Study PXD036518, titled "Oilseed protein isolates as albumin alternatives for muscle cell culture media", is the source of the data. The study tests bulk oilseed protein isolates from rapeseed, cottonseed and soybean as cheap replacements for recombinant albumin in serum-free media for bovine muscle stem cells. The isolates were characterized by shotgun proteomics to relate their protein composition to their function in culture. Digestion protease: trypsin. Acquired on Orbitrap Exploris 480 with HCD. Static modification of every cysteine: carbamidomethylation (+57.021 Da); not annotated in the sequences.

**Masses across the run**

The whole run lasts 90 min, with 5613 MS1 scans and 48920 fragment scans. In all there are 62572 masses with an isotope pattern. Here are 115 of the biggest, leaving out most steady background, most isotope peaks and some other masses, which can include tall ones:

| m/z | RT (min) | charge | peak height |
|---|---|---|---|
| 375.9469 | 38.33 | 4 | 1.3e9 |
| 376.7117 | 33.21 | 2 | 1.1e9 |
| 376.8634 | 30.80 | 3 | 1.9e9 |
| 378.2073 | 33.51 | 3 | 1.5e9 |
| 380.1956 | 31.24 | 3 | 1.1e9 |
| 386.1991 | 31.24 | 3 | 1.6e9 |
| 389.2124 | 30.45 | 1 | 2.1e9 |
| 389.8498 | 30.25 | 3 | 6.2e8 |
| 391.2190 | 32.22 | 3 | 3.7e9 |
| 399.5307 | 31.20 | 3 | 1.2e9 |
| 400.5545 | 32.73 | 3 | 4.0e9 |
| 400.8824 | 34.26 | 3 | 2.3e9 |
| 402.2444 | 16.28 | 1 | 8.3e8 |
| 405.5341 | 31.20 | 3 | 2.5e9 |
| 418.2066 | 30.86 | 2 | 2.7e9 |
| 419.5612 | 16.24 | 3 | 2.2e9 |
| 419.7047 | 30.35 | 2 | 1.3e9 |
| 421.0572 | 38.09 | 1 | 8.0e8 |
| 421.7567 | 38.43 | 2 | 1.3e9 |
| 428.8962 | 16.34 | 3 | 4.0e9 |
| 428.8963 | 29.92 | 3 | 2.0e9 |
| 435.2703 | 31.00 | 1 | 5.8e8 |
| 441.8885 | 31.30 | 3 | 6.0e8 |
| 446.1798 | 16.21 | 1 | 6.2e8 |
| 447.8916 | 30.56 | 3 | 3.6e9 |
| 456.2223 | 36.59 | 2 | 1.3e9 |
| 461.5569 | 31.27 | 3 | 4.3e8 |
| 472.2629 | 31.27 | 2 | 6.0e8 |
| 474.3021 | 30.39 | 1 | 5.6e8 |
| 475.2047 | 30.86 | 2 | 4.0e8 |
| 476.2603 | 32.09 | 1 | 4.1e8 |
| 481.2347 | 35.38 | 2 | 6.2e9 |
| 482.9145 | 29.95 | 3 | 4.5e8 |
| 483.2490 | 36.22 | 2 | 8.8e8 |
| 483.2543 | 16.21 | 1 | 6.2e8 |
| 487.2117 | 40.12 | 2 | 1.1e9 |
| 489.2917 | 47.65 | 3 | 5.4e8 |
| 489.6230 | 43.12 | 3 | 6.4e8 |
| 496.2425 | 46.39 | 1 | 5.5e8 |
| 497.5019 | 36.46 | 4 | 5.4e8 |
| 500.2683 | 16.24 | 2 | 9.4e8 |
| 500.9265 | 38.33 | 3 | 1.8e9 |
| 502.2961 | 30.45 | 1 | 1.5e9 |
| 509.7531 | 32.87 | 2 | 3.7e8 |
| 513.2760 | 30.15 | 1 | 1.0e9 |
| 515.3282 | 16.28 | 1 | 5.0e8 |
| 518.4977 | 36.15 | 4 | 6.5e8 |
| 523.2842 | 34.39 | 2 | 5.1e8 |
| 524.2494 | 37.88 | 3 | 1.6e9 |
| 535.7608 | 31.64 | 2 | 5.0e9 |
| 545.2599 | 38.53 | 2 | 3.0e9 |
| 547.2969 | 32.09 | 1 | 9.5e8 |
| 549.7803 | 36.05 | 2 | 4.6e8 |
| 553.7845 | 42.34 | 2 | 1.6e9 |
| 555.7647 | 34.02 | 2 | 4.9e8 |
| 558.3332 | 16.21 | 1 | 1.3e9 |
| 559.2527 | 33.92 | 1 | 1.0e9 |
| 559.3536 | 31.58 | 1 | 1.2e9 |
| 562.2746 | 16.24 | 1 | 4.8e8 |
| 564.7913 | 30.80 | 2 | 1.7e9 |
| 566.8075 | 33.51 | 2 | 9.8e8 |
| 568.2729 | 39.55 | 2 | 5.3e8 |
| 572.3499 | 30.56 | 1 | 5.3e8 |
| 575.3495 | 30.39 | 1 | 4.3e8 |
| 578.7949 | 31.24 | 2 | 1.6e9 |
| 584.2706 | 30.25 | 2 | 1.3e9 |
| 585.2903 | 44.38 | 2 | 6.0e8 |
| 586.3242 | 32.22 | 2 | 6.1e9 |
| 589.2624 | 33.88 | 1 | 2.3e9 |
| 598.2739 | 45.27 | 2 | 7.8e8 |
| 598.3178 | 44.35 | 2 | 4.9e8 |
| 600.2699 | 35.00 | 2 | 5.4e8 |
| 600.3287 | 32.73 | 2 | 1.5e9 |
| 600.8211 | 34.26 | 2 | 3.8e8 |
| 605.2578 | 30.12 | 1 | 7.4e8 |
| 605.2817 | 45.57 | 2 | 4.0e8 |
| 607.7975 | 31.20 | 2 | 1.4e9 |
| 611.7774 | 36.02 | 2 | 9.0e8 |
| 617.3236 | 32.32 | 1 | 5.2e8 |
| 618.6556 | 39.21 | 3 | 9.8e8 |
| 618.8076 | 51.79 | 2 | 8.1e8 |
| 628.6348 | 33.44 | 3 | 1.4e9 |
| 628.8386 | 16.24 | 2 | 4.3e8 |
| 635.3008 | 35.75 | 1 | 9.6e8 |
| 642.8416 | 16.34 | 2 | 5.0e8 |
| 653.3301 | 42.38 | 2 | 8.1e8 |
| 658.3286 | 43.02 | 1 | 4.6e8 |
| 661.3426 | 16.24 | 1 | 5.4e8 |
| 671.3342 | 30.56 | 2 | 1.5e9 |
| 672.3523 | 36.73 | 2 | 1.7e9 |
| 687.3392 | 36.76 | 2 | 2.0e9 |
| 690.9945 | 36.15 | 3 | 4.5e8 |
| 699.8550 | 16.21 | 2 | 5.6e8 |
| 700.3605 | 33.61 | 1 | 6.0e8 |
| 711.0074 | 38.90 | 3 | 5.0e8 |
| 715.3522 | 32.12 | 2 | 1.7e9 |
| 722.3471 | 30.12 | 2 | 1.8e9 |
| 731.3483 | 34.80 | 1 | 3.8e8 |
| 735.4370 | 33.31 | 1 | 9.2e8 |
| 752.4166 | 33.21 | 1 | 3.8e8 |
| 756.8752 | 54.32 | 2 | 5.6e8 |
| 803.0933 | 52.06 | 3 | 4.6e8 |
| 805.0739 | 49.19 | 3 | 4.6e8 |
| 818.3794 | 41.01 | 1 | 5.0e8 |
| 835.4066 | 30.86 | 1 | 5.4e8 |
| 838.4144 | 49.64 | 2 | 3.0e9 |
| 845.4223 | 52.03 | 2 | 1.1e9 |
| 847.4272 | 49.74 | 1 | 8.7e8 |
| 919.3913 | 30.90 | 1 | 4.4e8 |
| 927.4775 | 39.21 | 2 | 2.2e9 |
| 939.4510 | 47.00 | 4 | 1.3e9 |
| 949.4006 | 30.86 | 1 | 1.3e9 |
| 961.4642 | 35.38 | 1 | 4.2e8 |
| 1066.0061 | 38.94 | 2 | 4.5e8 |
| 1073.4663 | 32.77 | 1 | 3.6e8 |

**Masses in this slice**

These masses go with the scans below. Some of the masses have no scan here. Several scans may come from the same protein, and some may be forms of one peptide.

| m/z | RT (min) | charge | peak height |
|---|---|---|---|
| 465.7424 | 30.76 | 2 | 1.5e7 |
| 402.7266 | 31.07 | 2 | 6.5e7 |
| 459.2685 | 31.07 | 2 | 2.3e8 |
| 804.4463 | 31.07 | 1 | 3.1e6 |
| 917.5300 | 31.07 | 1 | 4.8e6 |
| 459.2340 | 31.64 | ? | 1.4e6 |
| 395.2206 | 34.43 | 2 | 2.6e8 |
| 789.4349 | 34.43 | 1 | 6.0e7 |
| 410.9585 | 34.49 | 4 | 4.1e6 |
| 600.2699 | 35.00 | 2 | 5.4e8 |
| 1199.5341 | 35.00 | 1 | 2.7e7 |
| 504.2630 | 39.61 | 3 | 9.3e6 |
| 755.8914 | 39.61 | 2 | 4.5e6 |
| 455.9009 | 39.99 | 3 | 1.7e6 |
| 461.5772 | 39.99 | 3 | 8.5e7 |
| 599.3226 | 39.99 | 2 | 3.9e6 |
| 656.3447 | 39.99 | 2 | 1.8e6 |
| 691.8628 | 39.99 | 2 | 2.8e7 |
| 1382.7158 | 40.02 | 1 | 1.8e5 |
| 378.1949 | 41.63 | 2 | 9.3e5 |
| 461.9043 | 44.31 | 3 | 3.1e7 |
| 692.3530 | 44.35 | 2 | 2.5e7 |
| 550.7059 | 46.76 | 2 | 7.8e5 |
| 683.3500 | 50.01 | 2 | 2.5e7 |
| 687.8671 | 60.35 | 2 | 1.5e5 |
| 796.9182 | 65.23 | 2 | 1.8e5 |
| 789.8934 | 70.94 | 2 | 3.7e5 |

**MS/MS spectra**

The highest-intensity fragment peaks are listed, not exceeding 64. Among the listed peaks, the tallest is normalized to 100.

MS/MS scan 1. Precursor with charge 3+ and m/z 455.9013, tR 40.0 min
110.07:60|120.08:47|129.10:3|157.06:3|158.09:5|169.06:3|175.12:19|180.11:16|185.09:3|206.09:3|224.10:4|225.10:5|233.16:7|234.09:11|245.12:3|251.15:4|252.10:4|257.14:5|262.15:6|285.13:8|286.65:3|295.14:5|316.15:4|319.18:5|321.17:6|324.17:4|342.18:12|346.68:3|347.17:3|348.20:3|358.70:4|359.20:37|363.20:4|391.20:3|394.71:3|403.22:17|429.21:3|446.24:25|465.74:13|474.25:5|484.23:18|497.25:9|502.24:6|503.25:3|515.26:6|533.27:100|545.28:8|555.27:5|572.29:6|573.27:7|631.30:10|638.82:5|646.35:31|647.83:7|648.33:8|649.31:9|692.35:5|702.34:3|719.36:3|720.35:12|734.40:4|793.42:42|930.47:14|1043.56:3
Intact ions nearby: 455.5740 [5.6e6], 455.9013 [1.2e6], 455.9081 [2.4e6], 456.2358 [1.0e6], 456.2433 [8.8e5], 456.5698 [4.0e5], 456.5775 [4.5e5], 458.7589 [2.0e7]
Assignment: AN[Ammonia-loss]GPLHFISSPSR (fair)
Protein: 11S globulin (BnaC08g43570D, A0A078FAN5), if the peptide is right
Peak labels: {"110.07": "immonium H", "120.08": "immonium F", "158.09": "y1-NH3", "169.06": "b2", "175.12": "y1", "180.11": "y3++", "185.09": "internal SP", "245.12": "y2-NH3", "251.15": "internal LH", "252.10": "internal N[Ammonia-loss]GP", "257.14": "internal HF-CO", "262.15": "y2", "285.13": "internal HF", "342.18": "y3-NH3", "348.20": "internal PLH", "359.20": "y3", "429.21": "y4-NH3", "446.24": "y4", "465.74": "y8++", "515.26": "y5-H2O", "533.27": "y5", "545.28": "a6", "555.27": "b6-H2O", "573.27": "b6", "638.82": "y12-H2O++", "646.35": "y6", "647.83": "y12++", "648.33": "y12++ M+1", "692.35": "a7", "702.34": "b7-H2O", "720.35": "b7", "793.42": "y7", "930.47": "y8", "1043.56": "y9"}

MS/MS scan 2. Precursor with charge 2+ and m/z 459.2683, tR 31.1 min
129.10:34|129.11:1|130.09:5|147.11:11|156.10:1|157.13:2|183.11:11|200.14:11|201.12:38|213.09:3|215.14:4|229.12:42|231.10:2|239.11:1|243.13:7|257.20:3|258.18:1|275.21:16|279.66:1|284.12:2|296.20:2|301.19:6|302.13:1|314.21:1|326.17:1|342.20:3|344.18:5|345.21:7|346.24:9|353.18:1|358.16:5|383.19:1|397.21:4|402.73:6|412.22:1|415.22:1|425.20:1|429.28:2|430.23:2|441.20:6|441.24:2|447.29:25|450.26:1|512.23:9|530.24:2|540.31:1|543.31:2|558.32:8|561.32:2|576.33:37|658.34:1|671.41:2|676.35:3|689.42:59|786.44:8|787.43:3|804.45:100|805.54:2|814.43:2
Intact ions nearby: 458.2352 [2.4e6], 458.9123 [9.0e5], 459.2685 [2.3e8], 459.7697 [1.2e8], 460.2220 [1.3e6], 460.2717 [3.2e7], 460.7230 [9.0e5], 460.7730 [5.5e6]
Assignment: IDIETAKK (firm)
Protein: 11S globulin (BnaC08g43570D, A0A078FAN5)
Peak labels: {"129.10": "y1-H2O", "130.09": "y1-NH3", "147.11": "y1", "200.14": "internal AK", "201.12": "a2", "213.09": "internal ET-H2O", "215.14": "internal IE-CO", "229.12": "b2", "231.10": "internal ET", "243.13": "internal IE", "257.20": "y2-H2O", "258.18": "y2-NH3", "275.21": "y2", "279.66": "y5-H2O++", "284.12": "internal ETA-H2O", "301.19": "internal TAK", "302.13": "internal ETA", "314.21": "a3", "326.17": "internal IET-H2O", "342.20": "b3", "344.18": "internal IET", "345.21": "y6++", "346.24": "y3", "358.16": "internal DIE", "402.73": "y7++", "415.22": "internal IETA", "429.28": "y4-H2O", "430.23": "internal ETAK", "447.29": "y4", "450.26": "precursor-H2O++", "558.32": "y5-H2O", "576.33": "y5", "671.41": "y6-H2O", "689.42": "y6", "786.44": "y7-H2O", "787.43": "y7-NH3", "804.45": "y7"}

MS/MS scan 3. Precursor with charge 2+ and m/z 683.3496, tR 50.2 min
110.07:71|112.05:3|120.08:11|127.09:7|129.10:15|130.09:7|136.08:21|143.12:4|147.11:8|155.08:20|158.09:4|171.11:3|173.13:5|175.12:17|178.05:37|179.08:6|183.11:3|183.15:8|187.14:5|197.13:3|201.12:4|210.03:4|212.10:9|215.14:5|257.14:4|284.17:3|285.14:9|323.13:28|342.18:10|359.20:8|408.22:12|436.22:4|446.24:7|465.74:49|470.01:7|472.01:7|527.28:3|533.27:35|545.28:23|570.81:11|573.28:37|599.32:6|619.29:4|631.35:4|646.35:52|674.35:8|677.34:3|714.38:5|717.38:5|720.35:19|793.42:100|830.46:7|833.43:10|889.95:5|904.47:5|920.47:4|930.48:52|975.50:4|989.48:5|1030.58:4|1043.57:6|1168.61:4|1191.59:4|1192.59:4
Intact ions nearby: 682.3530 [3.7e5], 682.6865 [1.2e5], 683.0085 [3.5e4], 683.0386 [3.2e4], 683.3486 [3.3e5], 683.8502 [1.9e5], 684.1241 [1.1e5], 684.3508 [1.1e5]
Assignment: AN[Ammonia-loss]GPLHFISSPSR (fair)
Protein: 11S globulin (BnaC08g43570D, A0A078FAN5), if the peptide is right
Peak labels: {"110.07": "immonium H", "120.08": "immonium F", "127.09": "internal GP-CO", "155.08": "internal GP", "158.09": "y1-NH3", "173.13": "internal IS-CO", "175.12": "y1", "183.11": "internal IS-H2O", "201.12": "internal IS", "257.14": "internal HF-CO", "285.14": "internal HF", "323.13": "b4", "342.18": "y3-NH3", "359.20": "y3", "408.22": "a5", "436.22": "b5", "446.24": "y4", "465.74": "y8++", "533.27": "y5", "545.28": "a6", "570.81": "y10++", "573.28": "b6", "599.32": "y11++", "646.35": "y6", "674.35": "precursor-H2O++", "720.35": "b7", "793.42": "y7", "833.43": "b8", "920.47": "b9", "930.48": "y8", "989.48": "b10-H2O", "1043.57": "y9", "1191.59": "b12", "1192.59": "b12 M+1"}

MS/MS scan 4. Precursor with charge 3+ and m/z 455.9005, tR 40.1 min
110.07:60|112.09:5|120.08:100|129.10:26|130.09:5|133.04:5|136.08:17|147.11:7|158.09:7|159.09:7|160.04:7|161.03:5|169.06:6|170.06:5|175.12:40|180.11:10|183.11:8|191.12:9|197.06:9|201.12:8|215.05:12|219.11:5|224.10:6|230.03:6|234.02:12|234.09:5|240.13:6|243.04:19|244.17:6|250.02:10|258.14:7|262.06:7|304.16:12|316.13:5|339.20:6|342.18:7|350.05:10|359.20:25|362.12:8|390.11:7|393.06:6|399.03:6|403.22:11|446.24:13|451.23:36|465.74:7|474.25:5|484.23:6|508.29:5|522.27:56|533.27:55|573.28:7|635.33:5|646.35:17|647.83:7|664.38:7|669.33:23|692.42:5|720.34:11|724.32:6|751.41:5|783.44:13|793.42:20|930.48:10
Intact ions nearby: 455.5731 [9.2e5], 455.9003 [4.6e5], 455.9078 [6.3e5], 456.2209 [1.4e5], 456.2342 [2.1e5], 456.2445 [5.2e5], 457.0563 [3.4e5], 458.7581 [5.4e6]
Assignment: AN[Ammonia-loss]GPLHFISSPSR (fair)
Protein: 11S globulin (BnaC08g43570D, A0A078FAN5), if the peptide is right
Peak labels: {"110.07": "immonium H", "112.09": "immonium R-NH3", "120.08": "immonium F", "158.09": "y1-NH3", "169.06": "b2", "175.12": "y1", "180.11": "y3++", "183.11": "internal IS-H2O", "201.12": "internal IS", "342.18": "y3-NH3", "359.20": "y3", "446.24": "y4", "465.74": "y8++", "533.27": "y5", "573.28": "b6", "646.35": "y6", "647.83": "y12++", "720.34": "b7", "793.42": "y7", "930.48": "y8"}

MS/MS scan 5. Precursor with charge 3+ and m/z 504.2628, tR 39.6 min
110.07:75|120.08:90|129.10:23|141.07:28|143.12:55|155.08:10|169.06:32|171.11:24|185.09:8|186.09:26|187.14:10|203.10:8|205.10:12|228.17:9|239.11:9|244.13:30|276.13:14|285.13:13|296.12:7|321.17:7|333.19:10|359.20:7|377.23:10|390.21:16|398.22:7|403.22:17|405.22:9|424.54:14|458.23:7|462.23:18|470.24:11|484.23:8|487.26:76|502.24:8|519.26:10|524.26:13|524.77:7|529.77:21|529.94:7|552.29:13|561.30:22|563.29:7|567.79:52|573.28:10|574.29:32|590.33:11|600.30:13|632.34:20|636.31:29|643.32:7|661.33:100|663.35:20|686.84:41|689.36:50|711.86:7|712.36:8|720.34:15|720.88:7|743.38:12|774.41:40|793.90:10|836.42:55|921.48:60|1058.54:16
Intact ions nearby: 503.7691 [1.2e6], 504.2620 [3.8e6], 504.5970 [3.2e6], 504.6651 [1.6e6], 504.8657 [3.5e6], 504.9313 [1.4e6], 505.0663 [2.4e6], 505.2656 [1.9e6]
Assignment: ANGPLHFISSPSRQ (firm)
Protein: 11S globulin (BnaC08g43570D, A0A078FAN5)
Peak labels: {"110.07": "immonium H", "120.08": "immonium F", "155.08": "internal GP", "169.06": "b2-NH3", "185.09": "internal SP", "186.09": "b2", "244.13": "y4++", "285.13": "internal HF", "390.21": "y3", "398.22": "internal LHF", "405.22": "internal GPLH", "470.24": "y4-NH3", "487.26": "y4", "529.77": "y9++", "573.28": "b6-NH3", "574.29": "y5", "643.32": "y6-H2O", "661.33": "y6", "663.35": "y12++", "711.86": "y13-NH3++", "712.36": "y13-NH3++ M+1", "720.34": "b7-NH3", "774.41": "y7", "921.48": "y8", "1058.54": "y9"}

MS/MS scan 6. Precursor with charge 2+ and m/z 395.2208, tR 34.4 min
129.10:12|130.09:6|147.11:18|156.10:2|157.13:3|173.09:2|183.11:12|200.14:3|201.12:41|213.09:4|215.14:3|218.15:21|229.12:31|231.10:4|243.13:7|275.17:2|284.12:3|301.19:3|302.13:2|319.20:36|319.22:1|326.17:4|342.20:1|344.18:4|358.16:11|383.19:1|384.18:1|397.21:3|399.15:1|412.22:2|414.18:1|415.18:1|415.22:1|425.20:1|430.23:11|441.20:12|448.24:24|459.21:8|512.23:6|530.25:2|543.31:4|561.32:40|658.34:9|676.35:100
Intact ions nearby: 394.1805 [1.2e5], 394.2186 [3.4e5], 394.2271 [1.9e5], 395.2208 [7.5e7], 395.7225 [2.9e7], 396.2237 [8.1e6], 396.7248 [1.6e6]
Against scan 2, the neutral mass is about 128.10 Da lighter. Recurring here: scan 2's b2, b3 and y1. Moved by the same mass: that scan's y3 to 218.15 (y2 here), y4 to 319.20 (y3 here), y5 to 448.24 (y4 here), y6 to 561.32 (y5 here), y7 to 676.35 (y6 here).
Assignment: IDIETAK (good)
Protein: 11S globulin (BnaC08g43570D, A0A078FAN5)
Peak labels: {"129.10": "y1-H2O", "130.09": "y1-NH3", "147.11": "y1", "173.09": "internal TA", "200.14": "y2-H2O", "201.12": "a2", "213.09": "internal ET-H2O", "215.14": "internal IE-CO", "218.15": "y2", "229.12": "b2", "231.10": "internal ET", "243.13": "internal IE", "284.12": "internal ETA-H2O", "301.19": "y3-H2O", "302.13": "internal ETA", "319.20": "y3", "326.17": "internal IET-H2O", "342.20": "b3", "344.18": "internal IET", "358.16": "internal DIE", "415.22": "internal IETA", "430.23": "y4-H2O", "448.24": "y4", "459.21": "internal DIET", "543.31": "y5-H2O", "561.32": "y5", "658.34": "y6-H2O", "676.35": "y6"}

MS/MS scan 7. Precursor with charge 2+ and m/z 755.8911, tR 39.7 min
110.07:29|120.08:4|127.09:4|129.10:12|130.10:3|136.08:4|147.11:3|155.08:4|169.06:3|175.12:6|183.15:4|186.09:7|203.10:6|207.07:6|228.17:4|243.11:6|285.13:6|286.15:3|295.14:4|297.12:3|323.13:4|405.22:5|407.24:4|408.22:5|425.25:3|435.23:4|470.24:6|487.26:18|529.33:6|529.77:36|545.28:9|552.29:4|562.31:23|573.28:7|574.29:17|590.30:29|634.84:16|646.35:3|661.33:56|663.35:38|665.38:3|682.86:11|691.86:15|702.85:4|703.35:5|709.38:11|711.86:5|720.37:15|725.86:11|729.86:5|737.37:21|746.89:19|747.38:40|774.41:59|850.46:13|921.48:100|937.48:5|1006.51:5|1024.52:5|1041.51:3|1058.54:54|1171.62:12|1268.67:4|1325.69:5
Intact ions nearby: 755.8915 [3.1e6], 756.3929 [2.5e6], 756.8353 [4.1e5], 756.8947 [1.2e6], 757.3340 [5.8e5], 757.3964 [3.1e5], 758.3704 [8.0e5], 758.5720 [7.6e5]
The same neutral mass as scan 5, in a different charge state and at about the same time. Recurring here: scan 5's y4, y5, y6, y7, y8, y9, y9++ and y12++.
Assignment: ANGPLHFISSPSRQ (firm)
Protein: 11S globulin (BnaC08g43570D, A0A078FAN5)
Peak labels: {"110.07": "immonium H", "120.08": "immonium F", "127.09": "internal GP-CO", "155.08": "internal GP", "169.06": "b2-NH3", "186.09": "b2", "243.11": "b3", "285.13": "internal HF", "286.15": "y2-NH3", "323.13": "b4-NH3", "405.22": "internal GPLH", "435.23": "b5-H2O", "470.24": "y4-NH3", "487.26": "y4", "529.77": "y9++", "562.31": "a6", "573.28": "b6-NH3", "574.29": "y5", "590.30": "b6", "634.84": "y11++", "661.33": "y6", "663.35": "y12++", "682.86": "b13++", "709.38": "a7", "711.86": "y13-NH3++", "720.37": "y13++", "737.37": "b7", "746.89": "precursor-H2O++", "747.38": "precursor-NH3++", "774.41": "y7", "850.46": "b8", "921.48": "y8", "937.48": "b9", "1006.51": "b10-H2O", "1024.52": "b10", "1041.51": "y9-NH3", "1058.54": "y9", "1171.62": "y10", "1268.67": "y11", "1325.69": "y12"}

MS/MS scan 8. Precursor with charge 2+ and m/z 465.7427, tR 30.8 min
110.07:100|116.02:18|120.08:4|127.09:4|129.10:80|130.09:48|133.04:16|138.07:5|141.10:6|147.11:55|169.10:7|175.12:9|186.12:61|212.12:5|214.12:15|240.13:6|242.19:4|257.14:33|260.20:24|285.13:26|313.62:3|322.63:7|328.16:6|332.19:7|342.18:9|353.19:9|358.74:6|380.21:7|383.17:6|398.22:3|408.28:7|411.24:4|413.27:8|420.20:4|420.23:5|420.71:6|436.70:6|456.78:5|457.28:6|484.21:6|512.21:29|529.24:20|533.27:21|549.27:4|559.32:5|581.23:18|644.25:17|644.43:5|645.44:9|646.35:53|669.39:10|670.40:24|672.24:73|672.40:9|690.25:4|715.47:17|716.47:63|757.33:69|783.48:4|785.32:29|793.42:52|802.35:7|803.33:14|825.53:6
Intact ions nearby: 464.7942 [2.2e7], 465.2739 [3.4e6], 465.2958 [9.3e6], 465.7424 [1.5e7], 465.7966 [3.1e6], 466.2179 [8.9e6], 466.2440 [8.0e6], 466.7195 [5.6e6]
Assignment: HFISSPSR (good)
Protein: 11S globulin (BnaC08g43570D, A0A078FAN5)
Peak labels: {"110.07": "immonium H", "120.08": "immonium F", "175.12": "y1", "257.14": "a2", "285.13": "b2", "342.18": "y3-NH3", "380.21": "b3-H2O", "398.22": "b3", "533.27": "y5", "646.35": "y6", "793.42": "y7"}

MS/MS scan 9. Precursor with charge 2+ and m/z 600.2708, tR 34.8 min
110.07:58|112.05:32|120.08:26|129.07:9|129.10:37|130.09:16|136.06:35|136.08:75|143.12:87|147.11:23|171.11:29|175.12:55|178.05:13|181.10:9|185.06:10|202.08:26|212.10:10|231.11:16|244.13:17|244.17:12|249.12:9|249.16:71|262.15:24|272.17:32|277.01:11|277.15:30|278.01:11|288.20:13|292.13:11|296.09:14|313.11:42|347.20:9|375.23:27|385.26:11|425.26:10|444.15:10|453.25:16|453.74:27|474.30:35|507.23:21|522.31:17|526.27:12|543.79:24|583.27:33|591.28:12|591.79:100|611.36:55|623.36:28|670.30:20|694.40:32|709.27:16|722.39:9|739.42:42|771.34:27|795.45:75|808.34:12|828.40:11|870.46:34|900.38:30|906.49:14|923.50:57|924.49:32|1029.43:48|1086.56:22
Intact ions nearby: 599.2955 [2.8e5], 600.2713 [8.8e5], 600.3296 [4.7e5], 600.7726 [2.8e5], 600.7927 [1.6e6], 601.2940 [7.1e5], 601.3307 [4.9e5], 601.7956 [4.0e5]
Assignment: GIEETYCTAR (firm)
Protein: 11S globulin (BnaC08g43570D, A0A078FAN5)
Peak labels: {"136.08": "immonium Y", "143.12": "a2", "171.11": "b2", "175.12": "y1", "347.20": "y3", "507.23": "y4", "670.30": "y5", "771.34": "y6", "900.38": "y7", "1029.43": "y8"}

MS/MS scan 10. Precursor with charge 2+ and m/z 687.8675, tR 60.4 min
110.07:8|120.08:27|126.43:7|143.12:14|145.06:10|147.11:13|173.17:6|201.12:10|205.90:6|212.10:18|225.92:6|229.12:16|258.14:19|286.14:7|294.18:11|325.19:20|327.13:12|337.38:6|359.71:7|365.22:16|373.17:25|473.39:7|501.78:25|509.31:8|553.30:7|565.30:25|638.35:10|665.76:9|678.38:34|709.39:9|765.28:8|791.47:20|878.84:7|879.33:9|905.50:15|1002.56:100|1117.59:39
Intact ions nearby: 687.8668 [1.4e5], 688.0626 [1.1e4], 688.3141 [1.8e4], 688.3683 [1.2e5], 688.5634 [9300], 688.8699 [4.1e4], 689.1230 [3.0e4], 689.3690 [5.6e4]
Assignment: SGIDPNIIAEAFK (firm)
Protein: 11S globulin (BnaC08g43570D, A0A078FAN5)
Peak labels: {"120.08": "immonium F", "145.06": "b2", "147.11": "y1", "201.12": "internal ID-CO", "212.10": "internal PN", "229.12": "internal ID", "258.14": "b3", "286.14": "internal GID", "294.18": "y2", "325.19": "internal PNI", "327.13": "internal DPN", "365.22": "y3", "373.17": "b4", "501.78": "y9++", "509.31": "internal PNIIA", "565.30": "y5", "638.35": "internal PNIIAE", "678.38": "y6", "791.47": "y7", "905.50": "y8", "1002.56": "y9", "1117.59": "y10"}

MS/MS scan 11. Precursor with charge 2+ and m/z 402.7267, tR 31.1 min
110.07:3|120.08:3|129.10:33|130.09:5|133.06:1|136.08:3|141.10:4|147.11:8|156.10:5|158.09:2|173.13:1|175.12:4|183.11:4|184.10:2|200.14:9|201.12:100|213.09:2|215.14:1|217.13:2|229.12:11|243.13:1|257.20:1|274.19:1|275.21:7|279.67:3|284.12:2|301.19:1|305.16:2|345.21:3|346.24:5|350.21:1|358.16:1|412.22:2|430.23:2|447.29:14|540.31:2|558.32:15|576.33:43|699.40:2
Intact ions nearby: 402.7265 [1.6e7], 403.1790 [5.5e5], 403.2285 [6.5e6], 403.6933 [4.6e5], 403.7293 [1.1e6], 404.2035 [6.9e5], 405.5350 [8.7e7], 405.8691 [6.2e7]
Against scan 2, this peptide measures about 113.08 Da lighter. The two peak together, so the shorter may have broken off the longer in the ion source. Recurring here: scan 2's y1, y2, y3, y4, y5 and y6++. Moved by the same mass: that scan's b3 to 229.12 (b2 here).
Assignment: DIETAKK (firm)
Protein: 11S globulin (BnaC08g43570D, A0A078FAN5)
Peak labels: {"129.10": "y1-H2O", "130.09": "y1-NH3", "147.11": "y1", "200.14": "internal AK", "201.12": "a2", "215.14": "internal IE-CO", "229.12": "b2", "243.13": "internal IE", "257.20": "y2-H2O", "275.21": "y2", "279.67": "y5-H2O++", "301.19": "internal TAK", "345.21": "y6++", "346.24": "y3", "358.16": "b3", "430.23": "internal ETAK", "447.29": "y4", "558.32": "y5-H2O", "576.33": "y5"}

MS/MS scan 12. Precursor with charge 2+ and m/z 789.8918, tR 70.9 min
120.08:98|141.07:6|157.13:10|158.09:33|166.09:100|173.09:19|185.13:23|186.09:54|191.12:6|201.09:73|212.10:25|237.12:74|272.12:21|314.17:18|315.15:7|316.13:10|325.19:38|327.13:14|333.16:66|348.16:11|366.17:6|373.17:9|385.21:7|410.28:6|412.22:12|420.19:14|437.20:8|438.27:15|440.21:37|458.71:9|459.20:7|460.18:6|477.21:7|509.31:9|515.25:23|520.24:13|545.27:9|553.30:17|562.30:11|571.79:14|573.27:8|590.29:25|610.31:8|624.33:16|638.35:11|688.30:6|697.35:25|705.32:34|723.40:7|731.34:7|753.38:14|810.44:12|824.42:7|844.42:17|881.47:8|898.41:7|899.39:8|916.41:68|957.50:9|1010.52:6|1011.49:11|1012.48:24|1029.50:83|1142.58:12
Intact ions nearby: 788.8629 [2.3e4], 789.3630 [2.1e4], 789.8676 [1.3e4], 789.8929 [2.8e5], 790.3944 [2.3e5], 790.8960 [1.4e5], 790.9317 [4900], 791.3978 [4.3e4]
Assignment: NAFSGIDPNIIAEAF (firm)
Protein: 11S globulin (BnaC08g43570D, A0A078FAN5)
Peak labels: {"120.08": "immonium F", "157.13": "internal IA-CO", "158.09": "a2", "166.09": "y1", "173.09": "internal AE-CO", "185.13": "internal IA", "186.09": "b2", "201.09": "internal AE", "212.10": "internal PN", "237.12": "y2", "272.12": "internal AEA", "314.17": "internal IAE", "315.15": "b3-H2O", "316.13": "b3-NH3", "325.19": "internal PNI", "327.13": "internal DPN", "333.16": "b3", "348.16": "y3-H2O", "366.17": "y3", "373.17": "internal SGID", "385.21": "internal IAEA", "420.19": "b4", "437.20": "y4", "438.27": "internal PNII", "440.21": "internal IDPN", "459.20": "b5-H2O", "460.18": "b5-NH3", "477.21": "b5", "509.31": "internal PNIIA", "562.30": "a6", "573.27": "b6-NH3", "590.29": "b6", "638.35": "internal PNIIAE", "688.30": "b7-NH3", "705.32": "b7", "898.41": "b9-H2O", "899.39": "b9-NH3", "916.41": "b9", "1011.49": "b10-H2O", "1012.48": "b10-NH3", "1029.50": "b10", "1142.58": "b11"}

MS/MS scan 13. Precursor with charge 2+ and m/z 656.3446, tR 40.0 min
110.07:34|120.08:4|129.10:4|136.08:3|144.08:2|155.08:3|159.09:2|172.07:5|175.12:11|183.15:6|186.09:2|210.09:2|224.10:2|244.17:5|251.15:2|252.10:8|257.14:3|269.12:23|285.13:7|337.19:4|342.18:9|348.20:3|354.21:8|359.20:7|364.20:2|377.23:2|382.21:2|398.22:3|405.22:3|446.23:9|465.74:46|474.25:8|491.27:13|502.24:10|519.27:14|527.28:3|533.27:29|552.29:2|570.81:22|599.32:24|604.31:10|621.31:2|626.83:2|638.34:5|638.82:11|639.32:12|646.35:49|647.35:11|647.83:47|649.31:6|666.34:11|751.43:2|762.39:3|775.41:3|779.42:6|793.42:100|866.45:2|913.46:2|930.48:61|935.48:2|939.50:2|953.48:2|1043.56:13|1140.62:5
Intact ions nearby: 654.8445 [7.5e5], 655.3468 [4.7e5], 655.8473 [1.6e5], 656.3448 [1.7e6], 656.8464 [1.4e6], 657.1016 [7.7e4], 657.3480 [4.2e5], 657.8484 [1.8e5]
Relative to scan 8, this peptide measures about 381.20 Da heavier. The peaks in common include that scan's y1, y5, y6 and y7. Moved by the same mass: scan 8's b2 to 666.34 (b6 here), b3 to 779.42 (b7 here).
Assignment: NGPLHFISSPSR (firm)
Protein: 11S globulin (BnaC08g43570D, A0A078FAN5)
Peak labels: {"110.07": "immonium H", "120.08": "immonium F", "144.08": "a2", "155.08": "internal GP", "172.07": "b2", "175.12": "y1", "251.15": "internal LH", "252.10": "b3-NH3", "257.14": "internal HF-CO", "269.12": "b3", "285.13": "internal HF", "342.18": "y3-NH3", "348.20": "internal PLH", "354.21": "a4", "359.20": "y3", "364.20": "b4-H2O", "382.21": "b4", "398.22": "internal LHF", "405.22": "internal GPLH", "446.23": "y4", "465.74": "y8++", "491.27": "a5", "502.24": "b5-NH3", "519.27": "b5", "533.27": "y5", "570.81": "y10++", "599.32": "y11++", "638.34": "a6", "646.35": "y6", "647.83": "precursor-NH3++", "649.31": "b6-NH3", "666.34": "b6", "751.43": "a7", "762.39": "b7-NH3", "775.41": "y7-H2O", "779.42": "b7", "793.42": "y7", "866.45": "b8", "913.46": "y8-NH3", "930.48": "y8", "935.48": "b9-H2O", "953.48": "b9", "1043.56": "y9", "1140.62": "y10"}

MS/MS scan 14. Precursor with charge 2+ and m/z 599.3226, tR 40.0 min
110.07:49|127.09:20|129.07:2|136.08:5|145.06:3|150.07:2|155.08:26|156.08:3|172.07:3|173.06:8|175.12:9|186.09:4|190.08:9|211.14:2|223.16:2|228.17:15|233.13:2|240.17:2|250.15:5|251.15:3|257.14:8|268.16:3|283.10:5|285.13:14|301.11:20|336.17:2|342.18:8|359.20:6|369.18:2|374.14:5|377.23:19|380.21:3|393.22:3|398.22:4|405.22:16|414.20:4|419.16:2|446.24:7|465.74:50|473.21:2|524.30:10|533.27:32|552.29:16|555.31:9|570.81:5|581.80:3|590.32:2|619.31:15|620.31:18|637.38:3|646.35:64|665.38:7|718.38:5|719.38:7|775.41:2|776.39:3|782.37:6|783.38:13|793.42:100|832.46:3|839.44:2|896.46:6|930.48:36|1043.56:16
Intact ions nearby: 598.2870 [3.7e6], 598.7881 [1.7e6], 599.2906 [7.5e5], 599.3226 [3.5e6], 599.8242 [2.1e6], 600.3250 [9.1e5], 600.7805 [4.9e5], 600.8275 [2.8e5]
Against scan 13, this peptide measures about 114.04 Da lighter. The two peak together, so the shorter may have broken off the longer in the ion source. The peaks in common include that scan's y4, y5, y6, y7, y8, y8++, y9 and y10++. Moved by the same mass: scan 13's b3 to 155.08 (b2 here), b4 to 268.16 (b3 here), b5 to 405.22 (b4 here), b6 to 552.29 (b5 here), b7 to 665.38 (b6 here).
Assignment: GPLHFISSPSR (firm)
Protein: 11S globulin (BnaC08g43570D, A0A078FAN5)
Peak labels: {"110.07": "immonium H", "127.09": "a2", "155.08": "b2", "175.12": "y1", "211.14": "internal PL", "223.16": "internal LH-CO", "240.17": "a3", "250.15": "b3-H2O", "251.15": "internal LH", "257.14": "internal HF-CO", "268.16": "b3", "285.13": "internal HF", "342.18": "y3-NH3", "359.20": "y3", "377.23": "a4", "398.22": "internal LHF", "405.22": "b4", "446.24": "y4", "465.74": "y8++", "524.30": "a5", "533.27": "y5", "552.29": "b5", "570.81": "y10++", "590.32": "precursor-H2O++", "637.38": "a6", "646.35": "y6", "665.38": "b6", "775.41": "y7-H2O", "776.39": "y7-NH3", "793.42": "y7", "839.44": "b8", "930.48": "y8", "1043.56": "y9"}

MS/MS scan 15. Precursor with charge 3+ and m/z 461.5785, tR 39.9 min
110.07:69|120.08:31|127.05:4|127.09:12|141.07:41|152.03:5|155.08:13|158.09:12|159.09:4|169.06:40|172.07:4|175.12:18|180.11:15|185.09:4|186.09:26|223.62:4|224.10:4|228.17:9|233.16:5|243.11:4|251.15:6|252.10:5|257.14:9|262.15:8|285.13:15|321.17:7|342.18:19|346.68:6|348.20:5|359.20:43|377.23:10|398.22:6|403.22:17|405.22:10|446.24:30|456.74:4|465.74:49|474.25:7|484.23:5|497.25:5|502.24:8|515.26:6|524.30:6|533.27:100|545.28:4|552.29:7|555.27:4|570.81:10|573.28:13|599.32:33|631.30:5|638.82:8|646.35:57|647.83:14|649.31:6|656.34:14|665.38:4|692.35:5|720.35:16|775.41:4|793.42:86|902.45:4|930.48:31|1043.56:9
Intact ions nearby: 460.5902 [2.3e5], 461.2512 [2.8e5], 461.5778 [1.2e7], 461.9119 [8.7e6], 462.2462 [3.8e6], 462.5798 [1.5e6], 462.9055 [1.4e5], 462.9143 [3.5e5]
Compared with scan 13, the neutral mass is about 71.04 Da heavier. The two peak together, so the shorter may have broken off the longer in the ion source. The peaks in common include that scan's y5, y6, y7, y8, y8++, y9, y10++ and y11++. Shifted by that mass: that scan's b2 to 243.11 (b3 here).
Assignment: ANGPLHFISSPSR (firm)
Protein: 11S globulin (BnaC08g43570D, A0A078FAN5)
Peak labels: {"110.07": "immonium H", "120.08": "immonium F", "127.09": "internal GP-CO", "155.08": "internal GP", "158.09": "a2", "169.06": "b2-NH3", "172.07": "internal NG", "175.12": "y1", "180.11": "y3++", "185.09": "internal SP", "186.09": "b2", "223.62": "y4++", "243.11": "b3", "251.15": "internal LH", "257.14": "internal HF-CO", "262.15": "y2", "285.13": "internal HF", "342.18": "y3-NH3", "348.20": "internal PLH", "359.20": "y3", "398.22": "internal LHF", "405.22": "internal GPLH", "446.24": "y4", "456.74": "y8-H2O++", "465.74": "y8++", "515.26": "y5-H2O", "533.27": "y5", "570.81": "y10++", "573.28": "b6-NH3", "599.32": "y11++", "646.35": "y6", "647.83": "y12-NH3++", "656.34": "y12++", "720.35": "b7-NH3", "775.41": "y7-H2O", "793.42": "y7", "930.48": "y8", "1043.56": "y9"}

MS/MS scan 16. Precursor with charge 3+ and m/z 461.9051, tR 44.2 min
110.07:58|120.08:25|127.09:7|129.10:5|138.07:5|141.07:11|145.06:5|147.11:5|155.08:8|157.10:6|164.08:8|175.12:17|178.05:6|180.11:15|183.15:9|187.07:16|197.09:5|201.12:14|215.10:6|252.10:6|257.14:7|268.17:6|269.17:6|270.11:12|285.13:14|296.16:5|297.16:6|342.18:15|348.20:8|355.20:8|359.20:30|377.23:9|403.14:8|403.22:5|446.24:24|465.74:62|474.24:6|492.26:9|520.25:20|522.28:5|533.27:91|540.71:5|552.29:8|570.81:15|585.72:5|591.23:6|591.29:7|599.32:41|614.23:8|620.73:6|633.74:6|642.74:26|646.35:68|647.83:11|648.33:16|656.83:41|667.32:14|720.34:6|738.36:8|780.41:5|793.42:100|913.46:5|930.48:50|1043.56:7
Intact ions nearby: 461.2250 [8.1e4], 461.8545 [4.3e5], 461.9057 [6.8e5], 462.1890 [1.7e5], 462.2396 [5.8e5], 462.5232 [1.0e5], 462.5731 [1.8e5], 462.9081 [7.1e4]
Relative to scan 15, this peptide measures about 0.98 Da heavier. Recurring here: scan 15's y5, y6, y7, y8, y8++, y9, y10++ and y11++. Moved by the same mass, divided by the ion's charge: that scan's b2 to 187.07, y12++ to 656.83.
Assignment: AN[Deamidated]GPLHFISSPSR (firm)
Protein: 11S globulin (BnaC08g43570D, A0A078FAN5)
Peak labels: {"110.07": "immonium H", "120.08": "immonium F", "127.09": "internal GP-CO", "155.08": "internal GP", "175.12": "y1", "180.11": "y3++", "187.07": "b2", "201.12": "internal IS", "257.14": "internal HF-CO", "268.17": "internal GPL", "270.11": "internal N[Deamidated]GP", "285.13": "internal HF", "342.18": "y3-NH3", "348.20": "internal PLH", "359.20": "y3", "446.24": "y4", "465.74": "y8++", "522.28": "y9++", "533.27": "y5", "570.81": "y10++", "591.29": "b6", "599.32": "y11++", "646.35": "y6", "647.83": "y12-H2O++", "648.33": "y12-NH3++", "656.83": "y12++", "720.34": "b7-H2O", "738.36": "b7", "793.42": "y7", "930.48": "y8", "1043.56": "y9"}

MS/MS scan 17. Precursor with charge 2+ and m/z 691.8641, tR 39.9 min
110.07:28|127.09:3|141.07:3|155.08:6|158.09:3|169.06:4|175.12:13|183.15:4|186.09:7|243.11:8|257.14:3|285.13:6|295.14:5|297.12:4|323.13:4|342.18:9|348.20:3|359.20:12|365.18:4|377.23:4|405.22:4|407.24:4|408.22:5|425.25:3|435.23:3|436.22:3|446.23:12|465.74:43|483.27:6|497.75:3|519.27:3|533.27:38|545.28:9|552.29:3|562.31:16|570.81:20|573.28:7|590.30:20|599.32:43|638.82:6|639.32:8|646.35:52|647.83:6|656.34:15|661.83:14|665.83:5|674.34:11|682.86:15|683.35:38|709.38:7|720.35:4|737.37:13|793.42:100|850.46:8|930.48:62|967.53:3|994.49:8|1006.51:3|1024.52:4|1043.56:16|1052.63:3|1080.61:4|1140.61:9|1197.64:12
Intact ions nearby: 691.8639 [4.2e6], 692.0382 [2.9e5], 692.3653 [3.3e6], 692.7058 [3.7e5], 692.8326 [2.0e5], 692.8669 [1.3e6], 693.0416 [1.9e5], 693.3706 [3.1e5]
Same neutral mass as scan 15, in a different charge state and at about the same time. Recurring here: scan 15's y6, y7, y8, y8++, y9, y10++, y11++ and y12++.
Assignment: ANGPLHFISSPSR (firm)
Protein: 11S globulin (BnaC08g43570D, A0A078FAN5)
Peak labels: {"110.07": "immonium H", "127.09": "internal GP-CO", "155.08": "internal GP", "158.09": "a2", "169.06": "b2-NH3", "175.12": "y1", "186.09": "b2", "243.11": "b3", "257.14": "internal HF-CO", "285.13": "internal HF", "323.13": "b4-NH3", "342.18": "y3-NH3", "348.20": "internal PLH", "359.20": "y3", "405.22": "internal GPLH", "435.23": "b5-H2O", "436.22": "b5-NH3", "446.23": "y4", "465.74": "y8++", "533.27": "y5", "552.29": "b11-H2O++", "562.31": "a6", "570.81": "y10++", "573.28": "b6-NH3", "590.30": "b6", "599.32": "y11++", "646.35": "y6", "647.83": "y12-NH3++", "656.34": "y12++", "682.86": "precursor-H2O++", "683.35": "precursor-NH3++", "709.38": "a7", "720.35": "b7-NH3", "737.37": "b7", "793.42": "y7", "850.46": "b8", "930.48": "y8", "1006.51": "b10-H2O", "1024.52": "b10", "1043.56": "y9", "1140.61": "y10", "1197.64": "y11"}

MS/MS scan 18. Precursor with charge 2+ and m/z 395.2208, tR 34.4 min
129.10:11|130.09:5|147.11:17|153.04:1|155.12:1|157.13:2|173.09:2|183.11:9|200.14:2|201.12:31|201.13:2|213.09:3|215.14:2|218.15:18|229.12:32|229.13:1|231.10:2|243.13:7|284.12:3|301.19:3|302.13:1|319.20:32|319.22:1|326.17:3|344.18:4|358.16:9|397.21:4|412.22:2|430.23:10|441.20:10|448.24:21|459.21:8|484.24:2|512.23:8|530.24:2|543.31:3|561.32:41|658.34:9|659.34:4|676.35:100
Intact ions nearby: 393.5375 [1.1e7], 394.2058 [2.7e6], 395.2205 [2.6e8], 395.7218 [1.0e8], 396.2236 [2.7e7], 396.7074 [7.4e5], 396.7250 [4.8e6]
The same precursor as scan 6 and at about the same time. Shared peaks include that scan's b2, y1, y2, y3, y4, y5 and y6.
Assignment: IDIETAK (firm)
Protein: 11S globulin (BnaC08g43570D, A0A078FAN5)
Peak labels: {"129.10": "y1-H2O", "130.09": "y1-NH3", "147.11": "y1", "173.09": "internal TA", "200.14": "y2-H2O", "201.12": "a2", "213.09": "internal ET-H2O", "215.14": "internal IE-CO", "218.15": "y2", "229.12": "b2", "231.10": "internal ET", "243.13": "internal IE", "284.12": "internal ETA-H2O", "301.19": "y3-H2O", "302.13": "internal ETA", "319.20": "y3", "326.17": "internal IET-H2O", "344.18": "internal IET", "358.16": "internal DIE", "430.23": "y4-H2O", "448.24": "y4", "459.21": "internal DIET", "543.31": "y5-H2O", "561.32": "y5", "658.34": "y6-H2O", "676.35": "y6"}

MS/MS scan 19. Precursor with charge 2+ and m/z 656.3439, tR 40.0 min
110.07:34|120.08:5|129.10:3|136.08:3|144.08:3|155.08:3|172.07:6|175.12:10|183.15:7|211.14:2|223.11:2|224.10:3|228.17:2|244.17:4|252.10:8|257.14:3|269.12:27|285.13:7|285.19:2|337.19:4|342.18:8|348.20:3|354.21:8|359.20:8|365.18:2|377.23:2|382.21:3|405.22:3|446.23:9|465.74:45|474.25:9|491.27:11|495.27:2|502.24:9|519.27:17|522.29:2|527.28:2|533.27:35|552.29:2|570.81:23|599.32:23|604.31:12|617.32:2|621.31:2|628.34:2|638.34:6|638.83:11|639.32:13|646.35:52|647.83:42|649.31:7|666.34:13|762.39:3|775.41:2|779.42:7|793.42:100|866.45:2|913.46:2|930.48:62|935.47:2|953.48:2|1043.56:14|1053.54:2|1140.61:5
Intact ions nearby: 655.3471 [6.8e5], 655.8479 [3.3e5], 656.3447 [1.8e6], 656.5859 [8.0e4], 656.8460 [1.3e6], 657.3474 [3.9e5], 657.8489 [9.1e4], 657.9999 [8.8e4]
The same precursor as scan 13 and at about the same time. Recurring here: that scan's y6, y7, y8, y8++, y9, y10, y10++ and y11++.
Assignment: NGPLHFISSPSR (firm)
Protein: 11S globulin (BnaC08g43570D, A0A078FAN5)
Peak labels: {"110.07": "immonium H", "120.08": "immonium F", "144.08": "a2", "155.08": "internal GP", "172.07": "b2", "175.12": "y1", "183.15": "internal PL-CO", "211.14": "internal PL", "252.10": "b3-NH3", "257.14": "internal HF-CO", "269.12": "b3", "285.13": "internal HF", "342.18": "y3-NH3", "348.20": "internal PLH", "354.21": "a4", "359.20": "y3", "365.18": "b4-NH3", "382.21": "b4", "405.22": "internal GPLH", "446.23": "y4", "465.74": "y8++", "491.27": "a5", "495.27": "internal PLHF", "502.24": "b5-NH3", "519.27": "b5", "522.29": "y9++", "533.27": "y5", "570.81": "y10++", "599.32": "y11++", "628.34": "y6-H2O", "638.34": "a6", "646.35": "y6", "647.83": "precursor-NH3++", "649.31": "b6-NH3", "666.34": "b6", "762.39": "b7-NH3", "775.41": "y7-H2O", "779.42": "b7", "793.42": "y7", "866.45": "b8", "913.46": "y8-NH3", "930.48": "y8", "935.47": "b9-H2O", "953.48": "b9", "1043.56": "y9", "1140.61": "y10"}

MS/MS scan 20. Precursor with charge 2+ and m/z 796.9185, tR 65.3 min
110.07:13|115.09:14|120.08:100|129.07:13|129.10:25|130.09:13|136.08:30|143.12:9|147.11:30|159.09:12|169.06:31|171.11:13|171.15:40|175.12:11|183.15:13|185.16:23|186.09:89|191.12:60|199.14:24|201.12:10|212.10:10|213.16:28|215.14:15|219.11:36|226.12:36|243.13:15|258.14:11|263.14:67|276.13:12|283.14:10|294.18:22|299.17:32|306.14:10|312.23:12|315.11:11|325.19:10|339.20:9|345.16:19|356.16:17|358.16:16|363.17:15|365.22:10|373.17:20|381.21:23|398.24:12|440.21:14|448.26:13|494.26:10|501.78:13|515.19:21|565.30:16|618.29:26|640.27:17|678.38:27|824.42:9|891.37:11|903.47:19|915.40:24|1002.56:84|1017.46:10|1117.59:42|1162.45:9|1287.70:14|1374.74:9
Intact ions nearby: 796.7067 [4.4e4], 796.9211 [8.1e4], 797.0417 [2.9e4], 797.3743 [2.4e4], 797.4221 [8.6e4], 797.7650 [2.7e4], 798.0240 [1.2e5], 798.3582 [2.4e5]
Against scan 10, this peptide measures about 218.10 Da heavier. Shared peaks include scan 10's y1, y2, y3, y5, y6, y9, y9++ and y10. Shifted by that mass: scan 10's b2 to 363.17 (b4 here).
Assignment: AFSGIDPNIIAEAFK (firm)
Protein: 11S globulin (BnaC08g43570D, A0A078FAN5)
Peak labels: {"120.08": "immonium F", "129.10": "y1-H2O", "130.09": "y1-NH3", "147.11": "y1", "191.12": "a2", "219.11": "b2", "258.14": "internal SGI", "294.18": "y2", "306.14": "b3", "325.19": "internal PNI", "345.16": "b4-H2O", "363.17": "b4", "365.22": "y3", "373.17": "internal SGID", "440.21": "internal IDPN", "494.26": "y4", "501.78": "y9++", "565.30": "y5", "678.38": "y6", "1002.56": "y9", "1117.59": "y10", "1287.70": "y12", "1374.74": "y13"}

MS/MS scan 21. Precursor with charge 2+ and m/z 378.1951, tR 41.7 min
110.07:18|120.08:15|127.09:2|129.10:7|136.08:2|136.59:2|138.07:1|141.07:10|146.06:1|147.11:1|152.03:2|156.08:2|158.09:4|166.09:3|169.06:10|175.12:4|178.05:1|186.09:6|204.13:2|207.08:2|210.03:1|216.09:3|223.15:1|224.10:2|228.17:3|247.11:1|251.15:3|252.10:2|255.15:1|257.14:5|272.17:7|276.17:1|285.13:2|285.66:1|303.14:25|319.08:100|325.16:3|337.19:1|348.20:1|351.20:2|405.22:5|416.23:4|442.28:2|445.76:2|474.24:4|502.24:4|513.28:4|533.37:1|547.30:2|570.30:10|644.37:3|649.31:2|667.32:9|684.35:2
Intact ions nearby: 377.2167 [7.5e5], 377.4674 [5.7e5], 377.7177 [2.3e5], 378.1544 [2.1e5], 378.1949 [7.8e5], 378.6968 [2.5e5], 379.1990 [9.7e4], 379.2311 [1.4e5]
Against scan 17, the neutral mass is about 627.34 Da lighter. Shared peaks include scan 17's b2. Moved by the same mass, divided by the ion's charge: that scan's y7 to 166.09 (y1 here), y8 to 303.14 (y2 here), y9 to 416.23 (y3 here), y10 to 513.28 (y4 here), y10++ to 257.14 (y4++ here).
Assignment: ANGPLHF (firm)
Protein: 11S globulin (BnaC08g43570D, A0A078FAN5)
Peak labels: {"110.07": "immonium H", "120.08": "immonium F", "158.09": "a2", "166.09": "y1", "169.06": "b2-NH3", "186.09": "b2", "257.14": "y4++", "285.13": "y2-H2O", "285.66": "y5++", "303.14": "y2", "348.20": "internal PLH", "405.22": "internal GPLH", "416.23": "y3", "513.28": "y4", "570.30": "y5", "667.32": "y6-NH3", "684.35": "y6"}

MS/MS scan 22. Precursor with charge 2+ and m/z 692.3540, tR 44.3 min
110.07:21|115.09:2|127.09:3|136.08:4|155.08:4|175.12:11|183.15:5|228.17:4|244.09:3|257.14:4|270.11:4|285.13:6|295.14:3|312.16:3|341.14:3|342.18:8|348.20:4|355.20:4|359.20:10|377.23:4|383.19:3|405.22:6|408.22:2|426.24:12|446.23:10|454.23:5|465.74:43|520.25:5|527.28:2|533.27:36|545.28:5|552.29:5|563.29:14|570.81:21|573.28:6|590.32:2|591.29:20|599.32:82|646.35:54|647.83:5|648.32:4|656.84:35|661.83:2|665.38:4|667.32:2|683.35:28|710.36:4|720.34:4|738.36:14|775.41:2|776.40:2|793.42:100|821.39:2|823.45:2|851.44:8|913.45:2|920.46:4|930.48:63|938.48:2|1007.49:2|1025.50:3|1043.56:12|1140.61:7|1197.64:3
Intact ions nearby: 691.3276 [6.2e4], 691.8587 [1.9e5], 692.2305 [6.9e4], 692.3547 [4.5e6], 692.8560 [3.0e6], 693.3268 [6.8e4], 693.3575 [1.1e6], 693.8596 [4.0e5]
Same neutral mass as scan 16, in a different charge state and at about the same time. Recurring here: that scan's y6, y7, y8, y8++, y9, y10++, y11++ and y12++.
Assignment: AN[Deamidated]GPLHFISSPSR (firm)
Protein: 11S globulin (BnaC08g43570D, A0A078FAN5)
Peak labels: {"110.07": "immonium H", "127.09": "internal GP-CO", "155.08": "internal GP", "175.12": "y1", "244.09": "b3", "257.14": "internal HF-CO", "270.11": "internal N[Deamidated]GP", "285.13": "internal HF", "341.14": "b4", "342.18": "y3-NH3", "348.20": "internal PLH", "359.20": "y3", "383.19": "internal N[Deamidated]GPL", "405.22": "internal GPLH", "426.24": "a5", "446.23": "y4", "454.23": "b5", "465.74": "y8++", "533.27": "y5", "563.29": "a6", "570.81": "y10++", "573.28": "b6-H2O", "590.32": "y11-H2O++", "591.29": "b6", "599.32": "y11++", "646.35": "y6", "647.83": "y12-H2O++", "648.32": "y12-NH3++", "656.84": "y12++", "683.35": "precursor-H2O++", "710.36": "a7", "720.34": "b7-H2O", "738.36": "b7", "775.41": "y7-H2O", "776.40": "y7-NH3", "793.42": "y7", "823.45": "a8", "851.44": "b8", "913.45": "y8-NH3", "920.46": "b9-H2O", "930.48": "y8", "938.48": "b9", "1007.49": "b10-H2O", "1025.50": "b10", "1043.56": "y9", "1140.61": "y10", "1197.64": "y11"}

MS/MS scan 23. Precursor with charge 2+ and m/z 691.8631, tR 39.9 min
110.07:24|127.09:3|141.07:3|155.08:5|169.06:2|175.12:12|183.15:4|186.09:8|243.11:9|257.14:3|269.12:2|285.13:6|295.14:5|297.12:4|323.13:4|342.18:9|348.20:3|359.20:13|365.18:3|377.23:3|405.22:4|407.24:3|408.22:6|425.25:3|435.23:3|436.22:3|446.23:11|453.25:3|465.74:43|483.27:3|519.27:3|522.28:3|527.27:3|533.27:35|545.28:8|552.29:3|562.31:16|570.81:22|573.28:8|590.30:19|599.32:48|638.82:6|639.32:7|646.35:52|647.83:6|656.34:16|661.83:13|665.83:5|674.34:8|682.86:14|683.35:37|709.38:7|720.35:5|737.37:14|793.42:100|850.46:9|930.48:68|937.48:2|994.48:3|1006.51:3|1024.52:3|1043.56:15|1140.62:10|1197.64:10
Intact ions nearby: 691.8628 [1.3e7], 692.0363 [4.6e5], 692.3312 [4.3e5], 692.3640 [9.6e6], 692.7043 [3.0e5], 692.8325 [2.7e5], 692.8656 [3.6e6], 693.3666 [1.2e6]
The same precursor as scan 17 and at about the same time. The peaks in common include scan 17's y8, y8++, y9, y10, y10++, y11, y11++ and y12++.
Assignment: ANGPLHFISSPSR (firm)
Protein: 11S globulin (BnaC08g43570D, A0A078FAN5)
Peak labels: {"110.07": "immonium H", "127.09": "internal GP-CO", "155.08": "internal GP", "169.06": "b2-NH3", "175.12": "y1", "186.09": "b2", "243.11": "b3", "257.14": "internal HF-CO", "269.12": "internal NGP", "285.13": "internal HF", "323.13": "b4-NH3", "342.18": "y3-NH3", "348.20": "internal PLH", "359.20": "y3", "405.22": "internal GPLH", "425.25": "a5", "435.23": "b5-H2O", "436.22": "b5-NH3", "446.23": "y4", "453.25": "b5", "465.74": "y8++", "522.28": "y9++", "533.27": "y5", "562.31": "a6", "570.81": "y10++", "573.28": "b6-NH3", "590.30": "b6", "599.32": "y11++", "646.35": "y6", "647.83": "y12-NH3++", "656.34": "y12++", "682.86": "precursor-H2O++", "683.35": "precursor-NH3++", "709.38": "a7", "720.35": "b7-NH3", "737.37": "b7", "793.42": "y7", "850.46": "b8", "930.48": "y8", "937.48": "b9", "1006.51": "b10-H2O", "1024.52": "b10", "1043.56": "y9", "1140.62": "y10", "1197.64": "y11"}

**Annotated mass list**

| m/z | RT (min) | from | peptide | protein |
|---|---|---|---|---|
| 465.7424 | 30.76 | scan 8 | HFISSPSR | 11S globulin (A0A078FAN5) |
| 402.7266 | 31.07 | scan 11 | DIETAKK | 11S globulin (A0A078FAN5) |
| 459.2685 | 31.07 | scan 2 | IDIETAKK | 11S globulin (A0A078FAN5) |
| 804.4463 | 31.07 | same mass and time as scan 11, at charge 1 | DIETAKK | 11S globulin (A0A078FAN5) |
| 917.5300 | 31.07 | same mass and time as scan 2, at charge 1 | IDIETAKK | 11S globulin (A0A078FAN5) |
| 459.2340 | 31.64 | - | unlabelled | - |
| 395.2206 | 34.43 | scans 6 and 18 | IDIETAK | 11S globulin (A0A078FAN5) |
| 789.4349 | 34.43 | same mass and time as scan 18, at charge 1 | IDIETAK | 11S globulin (A0A078FAN5) |
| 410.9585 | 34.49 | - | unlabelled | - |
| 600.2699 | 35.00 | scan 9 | GIEETYCTAR | 11S globulin (A0A078FAN5) |
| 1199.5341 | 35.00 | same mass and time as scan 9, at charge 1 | GIEETYCTAR | 11S globulin (A0A078FAN5) |
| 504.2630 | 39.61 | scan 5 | ANGPLHFISSPSRQ | 11S globulin (A0A078FAN5) |
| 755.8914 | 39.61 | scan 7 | ANGPLHFISSPSRQ | 11S globulin (A0A078FAN5) |
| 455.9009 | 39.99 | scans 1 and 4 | AN[Ammonia-loss]GPLHFISSPSR (uncertain) | 11S globulin (A0A078FAN5), if the peptide is right |
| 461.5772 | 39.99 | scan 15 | ANGPLHFISSPSR | 11S globulin (A0A078FAN5) |
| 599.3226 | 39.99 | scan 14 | GPLHFISSPSR | 11S globulin (A0A078FAN5) |
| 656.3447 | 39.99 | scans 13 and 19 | NGPLHFISSPSR | 11S globulin (A0A078FAN5) |
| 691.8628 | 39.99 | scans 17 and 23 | ANGPLHFISSPSR | 11S globulin (A0A078FAN5) |
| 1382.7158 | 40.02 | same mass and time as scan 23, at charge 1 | ANGPLHFISSPSR | 11S globulin (A0A078FAN5) |
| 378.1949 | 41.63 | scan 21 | ANGPLHF | 11S globulin (A0A078FAN5) |
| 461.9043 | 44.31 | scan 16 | AN[Deamidated]GPLHFISSPSR | 11S globulin (A0A078FAN5) |
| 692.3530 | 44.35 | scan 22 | AN[Deamidated]GPLHFISSPSR | 11S globulin (A0A078FAN5) |
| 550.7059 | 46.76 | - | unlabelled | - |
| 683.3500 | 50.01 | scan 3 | AN[Ammonia-loss]GPLHFISSPSR (uncertain) | 11S globulin (A0A078FAN5), if the peptide is right |
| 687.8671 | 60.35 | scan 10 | SGIDPNIIAEAFK | 11S globulin (A0A078FAN5) |
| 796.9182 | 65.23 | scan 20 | AFSGIDPNIIAEAFK | 11S globulin (A0A078FAN5) |
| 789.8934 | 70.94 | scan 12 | NAFSGIDPNIIAEAF | 11S globulin (A0A078FAN5) |

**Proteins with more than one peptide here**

- Scans 2, 5, 6, 7, 8, 9, 10, 11, 12, 13, 14, 15, 16, 17, 18, 19, 20, 21, 22 and 23: 13 peptides of 11S globulin (BnaC08g43570D, A0A078FAN5). These scans cover residues 209-232, 246-259 and 268-277 of its 446 residues. Scans 1, 3 and 4 may belong here too.